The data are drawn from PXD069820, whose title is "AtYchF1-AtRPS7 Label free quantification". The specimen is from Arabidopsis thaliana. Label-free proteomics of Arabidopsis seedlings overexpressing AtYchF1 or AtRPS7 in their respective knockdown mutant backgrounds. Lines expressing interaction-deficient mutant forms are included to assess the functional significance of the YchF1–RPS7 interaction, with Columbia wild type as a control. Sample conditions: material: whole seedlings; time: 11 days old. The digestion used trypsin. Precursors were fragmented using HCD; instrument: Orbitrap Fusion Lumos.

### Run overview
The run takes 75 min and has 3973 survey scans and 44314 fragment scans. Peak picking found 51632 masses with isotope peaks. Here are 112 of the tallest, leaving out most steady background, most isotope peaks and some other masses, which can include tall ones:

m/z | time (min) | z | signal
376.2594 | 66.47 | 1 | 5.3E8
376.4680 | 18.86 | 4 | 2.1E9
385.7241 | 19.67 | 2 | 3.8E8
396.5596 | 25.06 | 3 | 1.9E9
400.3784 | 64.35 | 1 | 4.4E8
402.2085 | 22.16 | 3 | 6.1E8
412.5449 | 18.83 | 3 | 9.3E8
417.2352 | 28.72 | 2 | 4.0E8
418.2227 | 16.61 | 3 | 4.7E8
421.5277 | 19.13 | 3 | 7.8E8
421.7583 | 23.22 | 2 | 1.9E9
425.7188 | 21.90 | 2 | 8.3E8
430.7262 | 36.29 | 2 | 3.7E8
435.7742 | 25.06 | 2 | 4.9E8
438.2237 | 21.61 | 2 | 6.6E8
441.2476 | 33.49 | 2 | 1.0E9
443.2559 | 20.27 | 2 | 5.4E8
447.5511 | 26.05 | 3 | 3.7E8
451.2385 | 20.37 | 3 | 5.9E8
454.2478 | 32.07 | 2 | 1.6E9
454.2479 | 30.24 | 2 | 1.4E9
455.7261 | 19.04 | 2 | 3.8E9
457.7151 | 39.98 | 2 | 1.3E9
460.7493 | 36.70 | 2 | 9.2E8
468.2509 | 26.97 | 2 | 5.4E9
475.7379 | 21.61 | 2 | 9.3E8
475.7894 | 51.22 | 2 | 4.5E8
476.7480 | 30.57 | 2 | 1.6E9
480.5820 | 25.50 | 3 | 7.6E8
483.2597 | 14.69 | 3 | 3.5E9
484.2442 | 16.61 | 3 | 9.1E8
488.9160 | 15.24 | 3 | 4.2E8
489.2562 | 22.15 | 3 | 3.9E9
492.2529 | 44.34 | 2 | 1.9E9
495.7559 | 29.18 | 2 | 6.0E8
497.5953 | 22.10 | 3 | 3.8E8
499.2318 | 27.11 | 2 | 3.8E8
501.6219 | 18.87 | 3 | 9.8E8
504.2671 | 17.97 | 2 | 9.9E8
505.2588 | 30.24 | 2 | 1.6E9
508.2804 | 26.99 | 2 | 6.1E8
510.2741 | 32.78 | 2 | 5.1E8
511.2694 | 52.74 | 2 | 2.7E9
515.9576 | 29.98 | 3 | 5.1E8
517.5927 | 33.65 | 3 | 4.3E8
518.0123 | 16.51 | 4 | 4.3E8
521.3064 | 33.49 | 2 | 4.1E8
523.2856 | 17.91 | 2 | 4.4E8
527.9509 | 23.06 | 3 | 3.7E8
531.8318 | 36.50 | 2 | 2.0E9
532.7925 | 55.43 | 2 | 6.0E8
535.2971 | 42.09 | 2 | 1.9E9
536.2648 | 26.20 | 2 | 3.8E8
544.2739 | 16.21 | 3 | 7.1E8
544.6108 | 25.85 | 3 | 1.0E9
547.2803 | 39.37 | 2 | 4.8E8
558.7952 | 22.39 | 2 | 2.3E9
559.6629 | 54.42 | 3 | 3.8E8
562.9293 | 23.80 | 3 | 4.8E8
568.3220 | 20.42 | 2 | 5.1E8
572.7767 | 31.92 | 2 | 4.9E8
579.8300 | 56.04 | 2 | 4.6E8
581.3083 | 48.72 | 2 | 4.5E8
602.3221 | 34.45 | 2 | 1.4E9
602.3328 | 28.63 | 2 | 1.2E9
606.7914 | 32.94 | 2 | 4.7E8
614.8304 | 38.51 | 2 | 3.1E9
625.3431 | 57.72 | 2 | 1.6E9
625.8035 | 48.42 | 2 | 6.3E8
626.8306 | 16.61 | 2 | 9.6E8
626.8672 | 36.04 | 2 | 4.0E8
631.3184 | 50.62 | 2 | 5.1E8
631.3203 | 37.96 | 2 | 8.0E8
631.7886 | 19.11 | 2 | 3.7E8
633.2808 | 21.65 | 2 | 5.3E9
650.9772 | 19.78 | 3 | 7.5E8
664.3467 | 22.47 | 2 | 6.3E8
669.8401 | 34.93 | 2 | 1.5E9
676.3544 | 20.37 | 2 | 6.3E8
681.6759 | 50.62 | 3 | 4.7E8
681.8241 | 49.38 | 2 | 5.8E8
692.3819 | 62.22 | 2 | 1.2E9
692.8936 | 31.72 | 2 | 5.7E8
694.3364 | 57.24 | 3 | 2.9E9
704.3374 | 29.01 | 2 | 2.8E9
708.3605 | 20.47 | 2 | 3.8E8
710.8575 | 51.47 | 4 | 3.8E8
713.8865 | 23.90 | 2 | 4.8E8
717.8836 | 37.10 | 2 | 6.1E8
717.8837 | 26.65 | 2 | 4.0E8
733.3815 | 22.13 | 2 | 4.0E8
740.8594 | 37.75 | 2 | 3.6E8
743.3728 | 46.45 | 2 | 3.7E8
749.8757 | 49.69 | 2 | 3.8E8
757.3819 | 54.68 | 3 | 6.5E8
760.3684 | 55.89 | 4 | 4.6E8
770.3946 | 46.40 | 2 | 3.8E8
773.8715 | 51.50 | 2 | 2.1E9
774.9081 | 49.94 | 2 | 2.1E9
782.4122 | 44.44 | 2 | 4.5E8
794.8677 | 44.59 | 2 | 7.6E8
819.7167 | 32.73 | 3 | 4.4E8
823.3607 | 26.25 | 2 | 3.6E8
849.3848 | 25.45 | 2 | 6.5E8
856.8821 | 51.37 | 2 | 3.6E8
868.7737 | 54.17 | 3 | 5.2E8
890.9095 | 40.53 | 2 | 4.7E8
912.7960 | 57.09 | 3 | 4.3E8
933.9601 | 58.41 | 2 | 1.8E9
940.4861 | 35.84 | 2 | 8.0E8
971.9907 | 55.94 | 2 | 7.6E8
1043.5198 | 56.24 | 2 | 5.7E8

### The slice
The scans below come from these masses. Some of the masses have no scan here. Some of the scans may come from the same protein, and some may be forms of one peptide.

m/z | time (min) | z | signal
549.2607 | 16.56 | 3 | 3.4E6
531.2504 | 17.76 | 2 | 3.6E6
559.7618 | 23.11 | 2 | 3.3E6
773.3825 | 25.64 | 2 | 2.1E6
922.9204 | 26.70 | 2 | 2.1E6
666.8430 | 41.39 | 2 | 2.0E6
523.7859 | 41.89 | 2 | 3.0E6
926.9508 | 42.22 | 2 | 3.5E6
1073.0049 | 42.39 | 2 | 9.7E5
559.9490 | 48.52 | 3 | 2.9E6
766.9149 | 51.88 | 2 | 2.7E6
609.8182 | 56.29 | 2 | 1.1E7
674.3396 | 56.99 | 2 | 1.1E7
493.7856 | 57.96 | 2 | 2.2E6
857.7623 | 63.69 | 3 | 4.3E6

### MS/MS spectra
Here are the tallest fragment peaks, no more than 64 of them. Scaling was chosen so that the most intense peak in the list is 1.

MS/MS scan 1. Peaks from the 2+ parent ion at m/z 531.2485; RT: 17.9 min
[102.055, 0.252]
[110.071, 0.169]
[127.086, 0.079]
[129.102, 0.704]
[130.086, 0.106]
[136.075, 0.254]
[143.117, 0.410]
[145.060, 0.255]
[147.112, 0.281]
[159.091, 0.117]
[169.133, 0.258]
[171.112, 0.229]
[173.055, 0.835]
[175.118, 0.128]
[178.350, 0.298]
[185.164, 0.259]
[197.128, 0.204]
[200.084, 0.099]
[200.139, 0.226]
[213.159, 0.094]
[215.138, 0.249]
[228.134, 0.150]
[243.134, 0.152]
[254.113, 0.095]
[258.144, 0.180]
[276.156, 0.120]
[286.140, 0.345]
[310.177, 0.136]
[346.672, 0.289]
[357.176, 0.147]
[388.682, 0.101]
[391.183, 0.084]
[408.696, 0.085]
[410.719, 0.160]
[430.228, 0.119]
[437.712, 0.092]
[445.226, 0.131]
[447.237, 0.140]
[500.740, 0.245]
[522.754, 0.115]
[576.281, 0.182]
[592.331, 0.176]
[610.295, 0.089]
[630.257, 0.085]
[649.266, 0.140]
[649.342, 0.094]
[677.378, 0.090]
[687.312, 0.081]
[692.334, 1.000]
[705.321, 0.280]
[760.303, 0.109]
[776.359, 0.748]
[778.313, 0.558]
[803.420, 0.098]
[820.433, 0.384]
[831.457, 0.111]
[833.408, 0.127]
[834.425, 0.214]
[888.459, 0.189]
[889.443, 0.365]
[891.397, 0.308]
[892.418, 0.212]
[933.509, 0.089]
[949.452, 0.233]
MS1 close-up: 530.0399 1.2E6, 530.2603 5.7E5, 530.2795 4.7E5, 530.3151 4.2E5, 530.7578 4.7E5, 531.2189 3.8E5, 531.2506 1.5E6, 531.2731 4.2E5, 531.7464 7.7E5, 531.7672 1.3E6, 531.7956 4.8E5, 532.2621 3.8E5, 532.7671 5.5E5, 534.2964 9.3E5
Annotation:
147.112,y1
310.177,y2
447.237,y3
576.281,y4
705.321,y5
776.359,y6
388.682,y6²⁺
889.443,y7
445.226,y7²⁺
173.055,b1
286.140,b2
357.176,b3
129.102,y1-H2O
130.086,y1-NH3
687.312,y5-H2O
145.060,a1
258.144,a2
102.055,imm. E
110.071,imm. H
136.075,imm. Y
Likeliest peptide: (+43.01)-ELAEEHYK
Conf.: strong
Other possibilities: none close

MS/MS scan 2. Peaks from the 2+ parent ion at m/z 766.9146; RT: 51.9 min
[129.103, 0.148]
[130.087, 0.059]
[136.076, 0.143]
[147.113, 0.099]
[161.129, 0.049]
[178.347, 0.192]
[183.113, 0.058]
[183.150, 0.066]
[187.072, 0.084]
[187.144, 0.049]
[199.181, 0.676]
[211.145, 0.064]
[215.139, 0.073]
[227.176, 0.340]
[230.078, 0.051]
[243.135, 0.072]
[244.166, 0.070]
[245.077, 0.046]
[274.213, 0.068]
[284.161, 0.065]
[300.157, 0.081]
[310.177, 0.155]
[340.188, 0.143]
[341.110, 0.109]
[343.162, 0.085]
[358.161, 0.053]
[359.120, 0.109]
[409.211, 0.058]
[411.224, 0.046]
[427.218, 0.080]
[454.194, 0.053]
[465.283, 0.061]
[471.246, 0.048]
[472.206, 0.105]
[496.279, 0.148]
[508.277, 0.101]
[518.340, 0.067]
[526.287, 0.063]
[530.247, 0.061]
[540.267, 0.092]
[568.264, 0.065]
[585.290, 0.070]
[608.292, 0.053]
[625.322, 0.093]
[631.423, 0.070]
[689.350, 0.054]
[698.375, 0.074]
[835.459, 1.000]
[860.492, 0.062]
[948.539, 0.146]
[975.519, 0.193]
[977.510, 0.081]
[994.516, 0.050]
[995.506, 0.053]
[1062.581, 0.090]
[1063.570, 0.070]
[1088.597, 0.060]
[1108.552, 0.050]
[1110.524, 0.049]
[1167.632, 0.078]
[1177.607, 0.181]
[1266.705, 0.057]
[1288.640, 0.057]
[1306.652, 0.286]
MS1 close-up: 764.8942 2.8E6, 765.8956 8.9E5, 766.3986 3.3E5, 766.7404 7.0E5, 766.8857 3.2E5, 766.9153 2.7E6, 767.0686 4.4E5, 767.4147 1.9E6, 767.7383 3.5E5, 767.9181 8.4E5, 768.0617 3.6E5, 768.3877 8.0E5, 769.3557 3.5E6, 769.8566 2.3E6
Annotation:
147.113,y1
310.177,y2
496.279,y4
625.322,y5
835.459,y7
948.539,y8
1062.581,y9
1177.607,y10
1306.652,y11
227.176,b2
471.246,b4
585.290,b5
698.375,b6
129.103,y1-H2O
130.087,y1-NH3
608.292,y5-NH3
1288.640,y11-H2O
568.264,b5-NH3
199.181,a2
183.150,internal LP-CO
211.145,internal LP
215.139,internal LE-CO
230.078,internal DN
243.135,internal LE
245.077,internal ED
340.188,internal PLE
341.110,internal EDN-H2O
343.162,internal DNL
358.161,internal LED
359.120,internal EDN
427.218,internal PLES
472.206,internal LEDN
526.287,internal PLESV
689.350,internal PLESVY
136.076,imm. Y
Likeliest peptide: LLEDNLPLESVYK
Conf.: very strong
Other possibilities: none close

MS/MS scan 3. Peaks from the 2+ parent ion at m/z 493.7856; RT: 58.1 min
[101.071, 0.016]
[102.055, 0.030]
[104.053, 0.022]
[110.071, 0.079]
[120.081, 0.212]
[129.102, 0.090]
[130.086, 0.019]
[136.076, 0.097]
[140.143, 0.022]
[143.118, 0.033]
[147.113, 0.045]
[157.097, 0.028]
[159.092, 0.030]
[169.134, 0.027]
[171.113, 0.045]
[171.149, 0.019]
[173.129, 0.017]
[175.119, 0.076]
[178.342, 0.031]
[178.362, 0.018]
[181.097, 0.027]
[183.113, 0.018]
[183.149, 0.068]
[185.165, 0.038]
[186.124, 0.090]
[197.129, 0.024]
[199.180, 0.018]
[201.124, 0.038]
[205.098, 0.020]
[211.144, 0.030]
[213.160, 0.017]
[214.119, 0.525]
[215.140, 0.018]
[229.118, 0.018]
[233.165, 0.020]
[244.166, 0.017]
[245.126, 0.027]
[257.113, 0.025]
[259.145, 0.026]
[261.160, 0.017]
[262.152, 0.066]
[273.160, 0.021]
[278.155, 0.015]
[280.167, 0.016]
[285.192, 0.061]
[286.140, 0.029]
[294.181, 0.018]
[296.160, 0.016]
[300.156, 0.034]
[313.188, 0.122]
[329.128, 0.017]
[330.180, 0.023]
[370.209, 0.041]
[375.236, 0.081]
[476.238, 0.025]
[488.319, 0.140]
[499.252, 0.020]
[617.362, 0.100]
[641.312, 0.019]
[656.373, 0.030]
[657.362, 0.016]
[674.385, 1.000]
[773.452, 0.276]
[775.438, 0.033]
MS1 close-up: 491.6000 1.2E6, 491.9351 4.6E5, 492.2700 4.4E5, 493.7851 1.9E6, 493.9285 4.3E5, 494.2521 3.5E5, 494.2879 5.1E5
Annotation:
175.119,y1
262.152,y2
375.236,y3
488.319,y4
617.362,y5
674.385,y6
773.452,y7
214.119,b2
313.188,b3
370.209,b4
499.252,b5
245.126,y2-NH3
656.373,y6-H2O
657.362,y6-NH3
186.124,a2
285.192,a3
129.102,internal VG-CO
157.097,internal VG
173.129,internal IS-CO
183.113,internal IS-H2O
185.165,internal LV-CO
201.124,internal IS
213.160,internal LV
286.140,internal VGE
300.156,internal GEI
102.055,imm. E
Likeliest peptide: (+43.01)-GLVGEIISR
Conf.: strong
Other possibilities: none close

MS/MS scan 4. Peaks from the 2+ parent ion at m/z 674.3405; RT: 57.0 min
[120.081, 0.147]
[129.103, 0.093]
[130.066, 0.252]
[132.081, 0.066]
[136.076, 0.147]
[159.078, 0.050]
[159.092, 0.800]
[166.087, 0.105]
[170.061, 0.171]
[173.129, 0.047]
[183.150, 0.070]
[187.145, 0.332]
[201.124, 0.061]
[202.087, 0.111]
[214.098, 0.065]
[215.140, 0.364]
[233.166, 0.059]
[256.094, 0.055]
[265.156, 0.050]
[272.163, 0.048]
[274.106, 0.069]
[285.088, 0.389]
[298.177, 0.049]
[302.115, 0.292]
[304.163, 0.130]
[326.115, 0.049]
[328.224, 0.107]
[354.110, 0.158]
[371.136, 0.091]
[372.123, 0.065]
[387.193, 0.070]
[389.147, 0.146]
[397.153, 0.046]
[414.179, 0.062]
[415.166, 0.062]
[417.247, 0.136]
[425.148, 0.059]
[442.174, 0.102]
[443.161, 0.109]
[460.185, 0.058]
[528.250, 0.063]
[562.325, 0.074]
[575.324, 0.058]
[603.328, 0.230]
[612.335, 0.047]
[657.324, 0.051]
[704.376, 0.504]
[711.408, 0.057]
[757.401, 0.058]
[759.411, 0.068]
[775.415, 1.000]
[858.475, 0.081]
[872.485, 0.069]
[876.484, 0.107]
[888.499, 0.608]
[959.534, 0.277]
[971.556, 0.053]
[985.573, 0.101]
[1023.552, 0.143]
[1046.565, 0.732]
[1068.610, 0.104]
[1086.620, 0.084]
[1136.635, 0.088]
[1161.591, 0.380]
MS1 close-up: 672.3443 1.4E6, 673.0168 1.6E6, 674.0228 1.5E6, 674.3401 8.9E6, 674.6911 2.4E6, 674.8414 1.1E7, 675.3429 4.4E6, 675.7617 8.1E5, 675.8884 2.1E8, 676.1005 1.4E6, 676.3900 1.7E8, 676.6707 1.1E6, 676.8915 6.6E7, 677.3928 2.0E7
Annotation:
304.163,y2
417.247,y3
603.328,y4
704.376,y5
775.415,y6
888.499,y7
959.534,y8
1046.565,y9
1161.591,y10
302.115,b2
389.147,b3
460.185,b4
757.401,y6-H2O
371.136,b3-H2O
442.174,b4-H2O
159.078,internal SA
256.094,internal DSA-H2O
272.163,internal SAL
274.106,internal DSA
159.092,imm. W
Likeliest peptide: WDSALATWLRE
Conf.: very strong
Other possibilities: none close

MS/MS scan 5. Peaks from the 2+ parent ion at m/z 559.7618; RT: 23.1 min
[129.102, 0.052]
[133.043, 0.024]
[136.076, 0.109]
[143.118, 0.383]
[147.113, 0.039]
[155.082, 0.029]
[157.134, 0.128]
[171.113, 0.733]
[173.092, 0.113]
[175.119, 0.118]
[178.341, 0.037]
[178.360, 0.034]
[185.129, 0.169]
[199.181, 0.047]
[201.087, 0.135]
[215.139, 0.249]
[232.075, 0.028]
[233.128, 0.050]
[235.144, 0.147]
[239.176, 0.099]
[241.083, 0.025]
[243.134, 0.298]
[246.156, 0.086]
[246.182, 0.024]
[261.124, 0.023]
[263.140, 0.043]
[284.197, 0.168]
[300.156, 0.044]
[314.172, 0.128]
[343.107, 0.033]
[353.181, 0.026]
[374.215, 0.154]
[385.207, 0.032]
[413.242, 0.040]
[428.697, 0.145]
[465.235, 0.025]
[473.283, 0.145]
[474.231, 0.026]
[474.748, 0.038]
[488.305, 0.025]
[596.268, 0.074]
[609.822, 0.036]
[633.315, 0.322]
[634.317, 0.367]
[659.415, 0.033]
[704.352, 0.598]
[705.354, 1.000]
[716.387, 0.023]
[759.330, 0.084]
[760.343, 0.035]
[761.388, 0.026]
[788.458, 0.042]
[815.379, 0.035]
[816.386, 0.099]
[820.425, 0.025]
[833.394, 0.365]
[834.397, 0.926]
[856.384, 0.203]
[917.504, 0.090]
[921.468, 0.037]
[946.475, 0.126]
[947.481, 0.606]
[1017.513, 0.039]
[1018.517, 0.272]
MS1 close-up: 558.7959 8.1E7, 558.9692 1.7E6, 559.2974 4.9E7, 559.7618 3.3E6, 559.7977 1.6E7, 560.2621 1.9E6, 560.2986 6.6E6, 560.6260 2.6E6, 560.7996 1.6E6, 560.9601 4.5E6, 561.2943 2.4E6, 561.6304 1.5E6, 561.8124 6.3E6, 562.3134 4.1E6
Annotation:
175.119,y1
596.268,y4
759.330,y5
856.384,y6
428.697,y6²⁺
263.140,b2
235.144,a2
136.076,imm. Y
Likeliest peptide: YVPYEEYR
Conf.: strong
Other possibilities: none close
Probably mixed in: VALEAC(+57.02)VQAR/2 at m/z 558.80, with b2 171.113, y2 246.156, b3 284.197, y3 374.215, b4 413.242, y4 473.283, y5 633.315, y6 704.352, y7 833.394, y8 946.475, y9 1017.513

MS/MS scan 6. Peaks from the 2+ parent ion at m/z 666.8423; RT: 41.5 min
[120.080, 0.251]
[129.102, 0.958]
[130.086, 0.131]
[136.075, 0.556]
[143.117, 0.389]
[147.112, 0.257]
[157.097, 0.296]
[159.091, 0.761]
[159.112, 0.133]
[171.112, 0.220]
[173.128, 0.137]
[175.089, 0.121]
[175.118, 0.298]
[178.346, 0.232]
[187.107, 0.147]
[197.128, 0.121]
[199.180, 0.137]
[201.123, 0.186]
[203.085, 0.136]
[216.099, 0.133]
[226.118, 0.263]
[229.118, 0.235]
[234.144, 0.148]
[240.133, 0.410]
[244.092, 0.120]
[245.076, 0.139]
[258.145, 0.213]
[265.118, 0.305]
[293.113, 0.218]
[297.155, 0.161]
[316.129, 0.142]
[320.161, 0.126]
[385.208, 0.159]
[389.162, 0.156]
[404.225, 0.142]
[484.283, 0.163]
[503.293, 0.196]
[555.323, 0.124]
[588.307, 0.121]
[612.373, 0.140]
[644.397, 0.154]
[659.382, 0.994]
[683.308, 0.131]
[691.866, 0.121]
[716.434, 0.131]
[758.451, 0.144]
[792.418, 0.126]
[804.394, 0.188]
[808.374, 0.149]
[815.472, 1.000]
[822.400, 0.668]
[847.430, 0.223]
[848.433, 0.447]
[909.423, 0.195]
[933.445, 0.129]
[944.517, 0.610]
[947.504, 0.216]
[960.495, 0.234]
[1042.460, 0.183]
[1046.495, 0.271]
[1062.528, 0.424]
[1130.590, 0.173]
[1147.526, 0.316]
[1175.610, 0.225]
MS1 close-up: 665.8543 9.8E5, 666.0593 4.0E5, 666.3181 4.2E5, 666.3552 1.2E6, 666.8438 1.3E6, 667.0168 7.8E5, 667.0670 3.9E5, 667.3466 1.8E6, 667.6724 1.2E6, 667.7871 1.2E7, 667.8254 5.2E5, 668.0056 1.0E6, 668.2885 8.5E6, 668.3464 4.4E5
Annotation:
175.118,y1
404.225,y4
503.293,y5
659.382,y7
758.451,y8
815.472,y9
944.517,y10
1130.590,y11
203.085,b2
389.162,b3
175.089,a2
240.133,internal VAS-H2O
258.145,internal VAS
159.091,imm. W
Likeliest peptide: MAWEGVGVVASAR
Conf.: very strong
Other possibilities: none close

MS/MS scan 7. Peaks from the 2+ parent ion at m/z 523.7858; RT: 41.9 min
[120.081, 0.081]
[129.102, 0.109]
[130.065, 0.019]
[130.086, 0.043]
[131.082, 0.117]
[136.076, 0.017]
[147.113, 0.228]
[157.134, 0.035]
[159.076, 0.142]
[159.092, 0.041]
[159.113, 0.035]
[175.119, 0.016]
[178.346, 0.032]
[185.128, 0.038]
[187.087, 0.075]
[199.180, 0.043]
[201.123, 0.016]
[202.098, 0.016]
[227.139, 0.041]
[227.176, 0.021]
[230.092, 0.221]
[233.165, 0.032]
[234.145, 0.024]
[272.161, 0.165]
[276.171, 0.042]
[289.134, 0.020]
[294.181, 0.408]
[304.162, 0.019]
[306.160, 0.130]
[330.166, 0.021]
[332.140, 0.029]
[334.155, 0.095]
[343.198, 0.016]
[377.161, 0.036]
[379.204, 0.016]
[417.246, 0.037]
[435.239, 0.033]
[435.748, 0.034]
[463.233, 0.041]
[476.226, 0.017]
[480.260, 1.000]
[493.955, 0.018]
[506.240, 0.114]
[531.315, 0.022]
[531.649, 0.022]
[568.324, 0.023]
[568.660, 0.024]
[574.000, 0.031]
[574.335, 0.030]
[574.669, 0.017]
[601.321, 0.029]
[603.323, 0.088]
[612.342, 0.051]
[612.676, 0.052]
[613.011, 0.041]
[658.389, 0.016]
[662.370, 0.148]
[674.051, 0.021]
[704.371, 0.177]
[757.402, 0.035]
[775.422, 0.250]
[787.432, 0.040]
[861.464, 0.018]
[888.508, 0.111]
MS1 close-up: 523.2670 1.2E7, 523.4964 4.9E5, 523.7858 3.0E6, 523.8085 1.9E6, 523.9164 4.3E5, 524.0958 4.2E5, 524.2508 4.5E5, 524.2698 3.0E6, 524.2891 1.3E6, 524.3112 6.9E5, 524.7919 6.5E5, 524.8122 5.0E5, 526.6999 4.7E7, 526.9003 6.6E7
Relative to scan 4, the neutral mass is about 301.11 Da lighter. Recurring here: scan 4's y2, y3, y4 and y5. Shifted by that mass: that scan's b4 to 159.076 (b2 here).
Annotation:
304.162,y2
417.246,y3
603.323,y4
704.371,y5
159.076,b2
272.161,b3
343.198,b4
757.402,y6-H2O
379.204,y6-H2O²⁺
435.748,y7-H2O²⁺
131.082,a2
157.134,internal AL-CO
185.128,internal AL
159.092,imm. W
Likeliest peptide: SALATWLRE
Conf.: very strong
Other possibilities: none close

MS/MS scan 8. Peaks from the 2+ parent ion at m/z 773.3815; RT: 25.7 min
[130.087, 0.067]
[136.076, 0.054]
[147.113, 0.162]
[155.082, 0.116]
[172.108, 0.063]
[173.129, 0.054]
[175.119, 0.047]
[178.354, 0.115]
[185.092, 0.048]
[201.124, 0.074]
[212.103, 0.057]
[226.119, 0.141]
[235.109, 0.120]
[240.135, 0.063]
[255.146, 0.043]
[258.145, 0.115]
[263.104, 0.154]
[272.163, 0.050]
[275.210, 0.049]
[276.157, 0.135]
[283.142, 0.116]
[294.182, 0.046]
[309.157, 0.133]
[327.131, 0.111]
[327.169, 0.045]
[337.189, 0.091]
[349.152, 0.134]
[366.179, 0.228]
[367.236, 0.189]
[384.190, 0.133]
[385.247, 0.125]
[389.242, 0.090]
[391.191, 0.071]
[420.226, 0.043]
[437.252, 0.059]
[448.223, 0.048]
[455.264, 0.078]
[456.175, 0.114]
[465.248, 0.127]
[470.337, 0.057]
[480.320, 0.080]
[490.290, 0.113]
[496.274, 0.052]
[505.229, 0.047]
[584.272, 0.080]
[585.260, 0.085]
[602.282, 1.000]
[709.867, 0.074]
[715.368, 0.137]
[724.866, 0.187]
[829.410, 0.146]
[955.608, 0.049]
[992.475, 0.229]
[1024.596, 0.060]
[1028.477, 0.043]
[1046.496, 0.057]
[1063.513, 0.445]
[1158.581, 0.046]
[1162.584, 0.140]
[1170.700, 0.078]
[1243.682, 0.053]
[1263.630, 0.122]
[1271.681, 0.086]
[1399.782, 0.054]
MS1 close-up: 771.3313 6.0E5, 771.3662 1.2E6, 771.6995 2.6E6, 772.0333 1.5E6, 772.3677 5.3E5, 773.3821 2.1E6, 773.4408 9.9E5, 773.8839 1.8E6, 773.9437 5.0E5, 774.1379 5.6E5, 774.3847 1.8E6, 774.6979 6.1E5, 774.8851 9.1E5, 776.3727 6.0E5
Annotation:
147.113,y1
276.157,y2
505.229,y4
602.282,y5
715.368,y6
829.410,y7
992.475,y8
1063.513,y9
1162.584,y10
1263.630,y11
155.082,b2
283.142,b3
384.190,b4
130.087,y1-NH3
258.145,y2-H2O
584.272,y5-H2O
585.260,y5-NH3
366.179,b4-H2O
465.248,b5-H2O
255.146,a3
173.129,internal TV-CO
201.124,internal TV
212.103,internal PN
226.119,internal PQ
235.109,internal AY
272.163,internal TVA
309.157,internal PQT-H2O
327.131,internal PND
327.169,internal PQT
349.152,internal AYN
448.223,internal VAYN
456.175,internal PNDE
136.076,imm. Y
Likeliest peptide: GPQTVAYNLPNDEK
Conf.: very strong
Other possibilities: none close

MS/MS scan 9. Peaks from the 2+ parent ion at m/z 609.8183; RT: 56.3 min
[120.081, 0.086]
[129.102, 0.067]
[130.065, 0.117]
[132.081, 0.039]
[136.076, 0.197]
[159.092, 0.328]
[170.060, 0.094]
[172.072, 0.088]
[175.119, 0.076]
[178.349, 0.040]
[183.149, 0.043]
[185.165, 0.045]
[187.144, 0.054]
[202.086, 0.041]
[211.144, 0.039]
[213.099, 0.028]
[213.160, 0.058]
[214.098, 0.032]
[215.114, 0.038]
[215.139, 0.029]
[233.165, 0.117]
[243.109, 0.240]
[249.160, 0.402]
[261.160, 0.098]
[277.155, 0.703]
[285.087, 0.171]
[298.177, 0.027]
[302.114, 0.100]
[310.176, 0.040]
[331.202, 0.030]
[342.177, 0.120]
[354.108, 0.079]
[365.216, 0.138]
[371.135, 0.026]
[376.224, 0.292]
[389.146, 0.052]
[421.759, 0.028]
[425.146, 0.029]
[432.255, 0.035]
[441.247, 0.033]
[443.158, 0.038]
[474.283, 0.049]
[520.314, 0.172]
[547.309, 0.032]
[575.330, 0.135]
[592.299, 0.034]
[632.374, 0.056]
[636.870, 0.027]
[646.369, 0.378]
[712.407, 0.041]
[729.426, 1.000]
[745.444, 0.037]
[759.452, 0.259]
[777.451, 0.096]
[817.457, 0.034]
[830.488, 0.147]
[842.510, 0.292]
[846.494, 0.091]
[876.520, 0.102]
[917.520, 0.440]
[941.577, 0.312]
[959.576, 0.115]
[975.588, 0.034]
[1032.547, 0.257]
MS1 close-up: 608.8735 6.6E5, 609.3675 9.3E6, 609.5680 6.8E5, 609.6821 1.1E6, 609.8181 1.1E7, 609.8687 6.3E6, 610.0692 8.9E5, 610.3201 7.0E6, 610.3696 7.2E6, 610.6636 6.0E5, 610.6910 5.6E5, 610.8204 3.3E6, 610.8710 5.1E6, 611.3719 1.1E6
Relative to scan 4, this peptide measures about 129.04 Da lighter. The peaks in common include that scan's b2 and b3. Shifted by that mass: scan 4's y2 to 175.119 (y1 here), y4 to 474.283 (y3 here), y5 to 575.330 (y4 here), y6 to 646.369 (y5 here), y7 to 759.452 (y6 here).
Annotation:
175.119,y1
474.283,y3
575.330,y4
646.369,y5
759.452,y6
830.488,y7
917.520,y8
1032.547,y9
302.114,b2
389.146,b3
371.135,b3-H2O
159.092,imm. W
Likeliest peptide: WDSALATWLR
Conf.: very strong
Other possibilities: none close
Probably mixed in: YLVLPSLISGR/2 at m/z 609.37, with b2 277.155, b3 376.224, y4 432.255, y6 632.374, y7 729.426, y8 842.510, y9 941.577

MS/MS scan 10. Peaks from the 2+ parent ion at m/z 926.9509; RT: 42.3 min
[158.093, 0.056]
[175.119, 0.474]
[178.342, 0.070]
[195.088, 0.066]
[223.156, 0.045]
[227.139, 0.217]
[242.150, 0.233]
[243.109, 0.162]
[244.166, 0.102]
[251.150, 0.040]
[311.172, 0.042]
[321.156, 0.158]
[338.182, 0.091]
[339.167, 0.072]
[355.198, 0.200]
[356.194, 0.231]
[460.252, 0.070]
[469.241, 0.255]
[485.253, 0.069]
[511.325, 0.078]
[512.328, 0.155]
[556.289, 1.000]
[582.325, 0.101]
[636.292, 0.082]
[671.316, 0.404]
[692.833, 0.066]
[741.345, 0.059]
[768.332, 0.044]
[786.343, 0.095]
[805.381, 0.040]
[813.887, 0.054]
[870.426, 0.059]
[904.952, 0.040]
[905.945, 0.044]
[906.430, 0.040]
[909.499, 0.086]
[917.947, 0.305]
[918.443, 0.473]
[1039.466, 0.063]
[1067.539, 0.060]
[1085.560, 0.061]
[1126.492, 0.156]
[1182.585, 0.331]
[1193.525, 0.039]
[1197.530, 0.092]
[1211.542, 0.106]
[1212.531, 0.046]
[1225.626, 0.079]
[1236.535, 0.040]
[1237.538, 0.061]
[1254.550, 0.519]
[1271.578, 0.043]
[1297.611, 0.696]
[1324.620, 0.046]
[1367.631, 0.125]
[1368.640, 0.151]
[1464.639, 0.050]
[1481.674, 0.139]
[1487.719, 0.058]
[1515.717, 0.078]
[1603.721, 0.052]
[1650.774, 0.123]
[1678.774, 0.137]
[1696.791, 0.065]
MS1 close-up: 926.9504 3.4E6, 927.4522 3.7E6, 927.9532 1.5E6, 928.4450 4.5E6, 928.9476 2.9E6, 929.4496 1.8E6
Annotation:
175.119,y1
338.182,y2
485.253,y3
556.289,y4
671.316,y5
786.343,y6
1271.578,y11
636.292,y11²⁺
692.833,y12²⁺
813.887,y14²⁺
870.426,y15²⁺
227.139,b2
355.198,b3
469.241,b4
582.325,b5
1182.585,b11
1297.611,b12
1368.640,b13
1515.717,b14
1678.774,b15
158.093,y1-NH3
321.156,y2-NH3
768.332,y6-H2O
1039.466,y8-NH3
1126.492,y9-NH3
1197.530,y10-NH3
1254.550,y11-NH3
1367.631,y12-NH3
1481.674,y13-NH3
741.345,y13-NH3²⁺
1487.719,a14
917.947,prec-H2O²⁺
918.443,prec-NH3²⁺
242.150,internal LQ
243.109,internal QN
356.194,internal LQN
Likeliest peptide: (+42.01)-ALQNIGASNRDDAFYR
Conf.: very strong
Other possibilities: none close

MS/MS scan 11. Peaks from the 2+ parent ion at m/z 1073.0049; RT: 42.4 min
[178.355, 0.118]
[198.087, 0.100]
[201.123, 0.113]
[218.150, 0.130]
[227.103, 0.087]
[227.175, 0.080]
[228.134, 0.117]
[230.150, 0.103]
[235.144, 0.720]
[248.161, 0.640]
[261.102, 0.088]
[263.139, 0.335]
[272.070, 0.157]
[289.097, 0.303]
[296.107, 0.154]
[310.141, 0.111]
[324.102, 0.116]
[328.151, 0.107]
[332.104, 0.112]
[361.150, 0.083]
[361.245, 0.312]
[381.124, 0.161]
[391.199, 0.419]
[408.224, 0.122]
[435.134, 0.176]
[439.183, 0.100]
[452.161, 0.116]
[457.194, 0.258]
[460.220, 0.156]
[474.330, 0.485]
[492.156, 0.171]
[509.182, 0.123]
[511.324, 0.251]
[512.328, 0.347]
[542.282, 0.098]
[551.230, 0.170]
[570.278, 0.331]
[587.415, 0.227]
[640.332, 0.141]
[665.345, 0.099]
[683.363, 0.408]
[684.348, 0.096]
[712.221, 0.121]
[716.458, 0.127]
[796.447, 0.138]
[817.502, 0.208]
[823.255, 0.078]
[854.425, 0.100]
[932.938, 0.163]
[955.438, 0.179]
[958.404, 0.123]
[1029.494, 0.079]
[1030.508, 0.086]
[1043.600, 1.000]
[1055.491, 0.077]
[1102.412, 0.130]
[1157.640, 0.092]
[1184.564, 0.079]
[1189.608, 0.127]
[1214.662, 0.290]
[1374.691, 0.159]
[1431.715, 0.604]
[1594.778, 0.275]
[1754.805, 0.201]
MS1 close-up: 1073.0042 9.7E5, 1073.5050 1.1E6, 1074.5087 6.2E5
Annotation:
248.161,y2
361.245,y3
474.330,y4
587.415,y5
716.458,y6
817.502,y7
1043.600,y9
1157.640,y10
1214.662,y11
1374.691,y12
1431.715,y13
1594.778,y14
1754.805,y15
263.139,b2
391.199,b3
551.230,b4
1102.412,b9
230.150,y2-H2O
932.938,y16-H2O²⁺
235.144,a2
227.103,internal PE
227.175,internal IL
228.134,internal VQ
261.102,internal QC(+57.02)-CO
289.097,internal QC(+57.02)
296.107,internal C(+57.02)Y-CO
310.141,internal PET-H2O
324.102,internal C(+57.02)Y
328.151,internal PET
332.104,internal C(+57.02)GN
381.124,internal C(+57.02)YG
452.161,internal QC(+57.02)Y
457.194,internal PETE
509.182,internal QC(+57.02)YG
570.278,internal PETEI
683.363,internal PETEIL
Likeliest peptide: YVQC(+57.02)YGC(+57.02)GNPETEILITK
Conf.: moderate
Other possibilities: YVQC(+57.02)YGC(+57.02)GNPETEIIITK (very weak)

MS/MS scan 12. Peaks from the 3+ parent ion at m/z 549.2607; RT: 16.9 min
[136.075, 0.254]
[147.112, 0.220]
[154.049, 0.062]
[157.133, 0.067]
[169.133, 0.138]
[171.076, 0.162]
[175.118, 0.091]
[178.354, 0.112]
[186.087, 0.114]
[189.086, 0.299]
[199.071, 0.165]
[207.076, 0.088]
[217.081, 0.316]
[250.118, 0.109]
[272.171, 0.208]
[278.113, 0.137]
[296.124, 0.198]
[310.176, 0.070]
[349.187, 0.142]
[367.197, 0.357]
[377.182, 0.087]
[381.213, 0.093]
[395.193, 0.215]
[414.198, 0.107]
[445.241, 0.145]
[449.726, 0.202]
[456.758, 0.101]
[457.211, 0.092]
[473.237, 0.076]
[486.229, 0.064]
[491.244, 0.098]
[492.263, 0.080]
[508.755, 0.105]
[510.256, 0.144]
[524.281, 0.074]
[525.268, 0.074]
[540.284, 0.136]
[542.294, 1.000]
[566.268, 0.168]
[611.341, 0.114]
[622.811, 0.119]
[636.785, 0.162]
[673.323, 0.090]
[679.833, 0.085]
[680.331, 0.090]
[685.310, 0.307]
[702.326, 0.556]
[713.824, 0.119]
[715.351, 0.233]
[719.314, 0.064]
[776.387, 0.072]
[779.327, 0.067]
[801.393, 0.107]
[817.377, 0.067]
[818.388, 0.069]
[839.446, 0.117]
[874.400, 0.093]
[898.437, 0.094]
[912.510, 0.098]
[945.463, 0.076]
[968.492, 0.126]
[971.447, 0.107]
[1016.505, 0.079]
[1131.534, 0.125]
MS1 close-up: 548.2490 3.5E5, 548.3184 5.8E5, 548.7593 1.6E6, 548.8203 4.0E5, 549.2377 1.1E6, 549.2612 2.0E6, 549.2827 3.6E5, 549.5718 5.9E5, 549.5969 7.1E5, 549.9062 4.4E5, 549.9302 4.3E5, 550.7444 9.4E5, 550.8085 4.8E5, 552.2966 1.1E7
Annotation:
147.112,y1
945.463,y9
473.237,y9²⁺
1016.505,y10
508.755,y10²⁺
1131.534,y11
566.268,y11²⁺
622.811,y12²⁺
679.833,y13²⁺
715.351,y14²⁺
217.081,b2
199.071,b2-H2O
189.086,a2
414.198,internal ANLD
680.331,y13²⁺ 13C
Likeliest peptide: SEANLDASDHLASSTK
Conf.: strong
Other possibilities: none close

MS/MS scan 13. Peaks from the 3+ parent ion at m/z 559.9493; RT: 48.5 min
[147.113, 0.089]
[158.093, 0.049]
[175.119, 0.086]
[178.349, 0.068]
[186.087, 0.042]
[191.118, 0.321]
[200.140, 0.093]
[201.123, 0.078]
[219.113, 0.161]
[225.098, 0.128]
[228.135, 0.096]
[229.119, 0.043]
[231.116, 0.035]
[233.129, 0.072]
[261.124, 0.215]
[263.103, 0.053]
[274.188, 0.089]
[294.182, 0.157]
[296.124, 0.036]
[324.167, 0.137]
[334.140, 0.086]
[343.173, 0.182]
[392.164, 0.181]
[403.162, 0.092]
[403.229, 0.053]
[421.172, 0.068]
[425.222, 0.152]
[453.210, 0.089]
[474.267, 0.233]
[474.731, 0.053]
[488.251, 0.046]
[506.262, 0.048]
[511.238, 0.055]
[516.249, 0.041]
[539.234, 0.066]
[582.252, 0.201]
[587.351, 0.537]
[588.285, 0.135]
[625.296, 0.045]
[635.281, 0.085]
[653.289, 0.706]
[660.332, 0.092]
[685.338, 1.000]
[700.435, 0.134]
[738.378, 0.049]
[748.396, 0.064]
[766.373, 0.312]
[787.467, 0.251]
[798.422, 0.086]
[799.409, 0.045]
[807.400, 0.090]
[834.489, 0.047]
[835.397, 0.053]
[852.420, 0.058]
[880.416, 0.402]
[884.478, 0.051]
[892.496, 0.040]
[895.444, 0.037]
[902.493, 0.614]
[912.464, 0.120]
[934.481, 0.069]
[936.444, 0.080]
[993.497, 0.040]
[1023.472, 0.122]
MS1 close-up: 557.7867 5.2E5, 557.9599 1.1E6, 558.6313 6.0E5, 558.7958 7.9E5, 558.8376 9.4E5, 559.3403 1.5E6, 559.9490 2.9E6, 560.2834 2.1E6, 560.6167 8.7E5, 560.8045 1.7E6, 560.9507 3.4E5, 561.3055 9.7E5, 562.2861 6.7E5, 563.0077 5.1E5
Annotation:
147.113,y1
294.182,y2
425.222,y3
588.285,y4
685.338,y5
343.173,y5²⁺
798.422,y6
912.464,y7
225.098,b2
324.167,b3
453.210,b4
582.252,b5
653.289,b6
766.373,b7
880.416,b8
993.497,b9
895.444,y7-NH3
635.281,b6-H2O
488.251,b9-H2O²⁺
625.296,a6
738.378,a7
852.420,a8
200.140,internal LN-CO
201.123,internal VE-CO
228.135,internal LN
229.119,internal VE
233.129,internal PY-CO
261.124,internal PY
392.164,internal PYM
539.234,internal PYMF
Likeliest peptide: SHVEEALNIPYMFK
Conf.: very strong
Other possibilities: none close
Probably mixed in: AFDSILAEVR/2 at m/z 560.80, with y1 175.119, b2 219.113, y2 274.188, b3 334.140, y3 403.229, b4 421.172, y4 474.267, y5 587.351, y6 700.435, y7 787.467, y8 902.493

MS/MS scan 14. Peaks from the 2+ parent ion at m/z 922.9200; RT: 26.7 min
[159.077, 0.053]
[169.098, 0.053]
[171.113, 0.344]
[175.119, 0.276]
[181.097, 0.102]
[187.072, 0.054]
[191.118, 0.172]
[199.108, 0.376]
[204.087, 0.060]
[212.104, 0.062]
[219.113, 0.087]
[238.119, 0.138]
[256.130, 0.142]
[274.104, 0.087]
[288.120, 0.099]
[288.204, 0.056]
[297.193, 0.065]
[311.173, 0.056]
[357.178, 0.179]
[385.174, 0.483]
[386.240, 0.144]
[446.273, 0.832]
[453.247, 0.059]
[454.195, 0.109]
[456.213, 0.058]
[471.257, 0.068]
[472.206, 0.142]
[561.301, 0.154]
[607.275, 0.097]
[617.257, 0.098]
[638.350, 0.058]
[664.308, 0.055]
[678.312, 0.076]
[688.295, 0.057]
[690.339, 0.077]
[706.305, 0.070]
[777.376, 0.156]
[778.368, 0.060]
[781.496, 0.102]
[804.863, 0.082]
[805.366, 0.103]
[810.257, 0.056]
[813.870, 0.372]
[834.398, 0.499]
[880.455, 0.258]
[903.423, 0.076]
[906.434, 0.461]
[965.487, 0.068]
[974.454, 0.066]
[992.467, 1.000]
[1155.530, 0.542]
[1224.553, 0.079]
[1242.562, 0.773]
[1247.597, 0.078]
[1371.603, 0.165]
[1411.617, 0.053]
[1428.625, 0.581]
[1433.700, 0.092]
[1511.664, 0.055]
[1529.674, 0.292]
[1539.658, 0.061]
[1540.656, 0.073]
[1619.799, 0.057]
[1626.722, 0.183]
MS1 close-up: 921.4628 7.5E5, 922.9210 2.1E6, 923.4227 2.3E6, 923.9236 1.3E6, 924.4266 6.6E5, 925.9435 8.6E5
Annotation:
175.119,y1
288.204,y2
446.273,y4
561.301,y5
690.339,y6
777.376,y7
834.398,y8
992.467,y10
1155.530,y11
1242.562,y12
1371.603,y13
1428.625,y14
1529.674,y15
1626.722,y16
813.870,y16²⁺
219.113,b2
903.423,y9-H2O
974.454,y10-H2O
1224.553,y12-H2O
706.305,y14-NH3²⁺
1511.664,y15-H2O
804.863,y16-H2O²⁺
191.118,a2
159.077,internal TG
169.098,internal AP
171.113,internal PT-CO
181.097,internal PT-H2O
187.072,internal GE
199.108,internal PT
238.119,internal PTG-H2O
256.130,internal PTG
274.104,internal GES
288.120,internal TGE
385.174,internal PTGE
472.206,internal PTGES
805.366,y16-H2O²⁺ 13C
Likeliest peptide: FAPTGESYASGSEDGTIR
Conf.: very strong
Other possibilities: none close

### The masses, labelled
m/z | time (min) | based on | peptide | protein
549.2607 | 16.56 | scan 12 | SEANLDASDHLASSTK | NUDT3
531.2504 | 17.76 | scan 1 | (+43.01)-ELAEEHYK | NDPK2
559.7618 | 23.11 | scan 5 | YVPYEEYR | NUDT3
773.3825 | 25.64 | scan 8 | GPQTVAYNLPNDEK | NUDT3
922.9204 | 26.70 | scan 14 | FAPTGESYASGSEDGTIR | Serine-threonine kinase receptor-associated protein (A0A384KUR2)
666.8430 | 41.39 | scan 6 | MAWEGVGVVASAR | NDPK2
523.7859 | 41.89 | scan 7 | SALATWLRE | NDPK2
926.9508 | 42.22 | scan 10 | (+42.01)-ALQNIGASNRDDAFYR | At1g36730
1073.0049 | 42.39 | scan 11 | YVQC(+57.02)YGC(+57.02)GNPETEILITK (I or L uncertain) | At1g36730
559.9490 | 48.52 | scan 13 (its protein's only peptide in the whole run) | SHVEEALNIPYMFK | HAC1 (rests on one peptide)
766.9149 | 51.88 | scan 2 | LLEDNLPLESVYK | NUDT3
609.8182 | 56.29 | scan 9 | WDSALATWLR | NDPK2
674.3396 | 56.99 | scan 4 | WDSALATWLRE | NDPK2
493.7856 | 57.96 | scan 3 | (+43.01)-GLVGEIISR | NDPK2
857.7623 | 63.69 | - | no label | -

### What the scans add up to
- Scans 1, 3, 4, 6, 7 and 9: 6 peptides of Nucleoside diphosphate kinase II, chloroplastic (NDPK2, O64903). These scans cover residues 98-106, 125-132, 155-167 and 221-231 of its 231 residues.
- Scans 2, 5, 8 and 12: 4 peptides of Nudix hydrolase 3 (NUDT3, Q8L831). These scans cover residues 149-156, 362-377, 493-505 and 528-541 of its 772 residues.
- Scans 10 and 11: 2 peptides of Probable eukaryotic translation initiation factor 5-1 (At1g36730, Q9C8F1). These scans cover residues 2-17 and 98-115 of its 439 residues.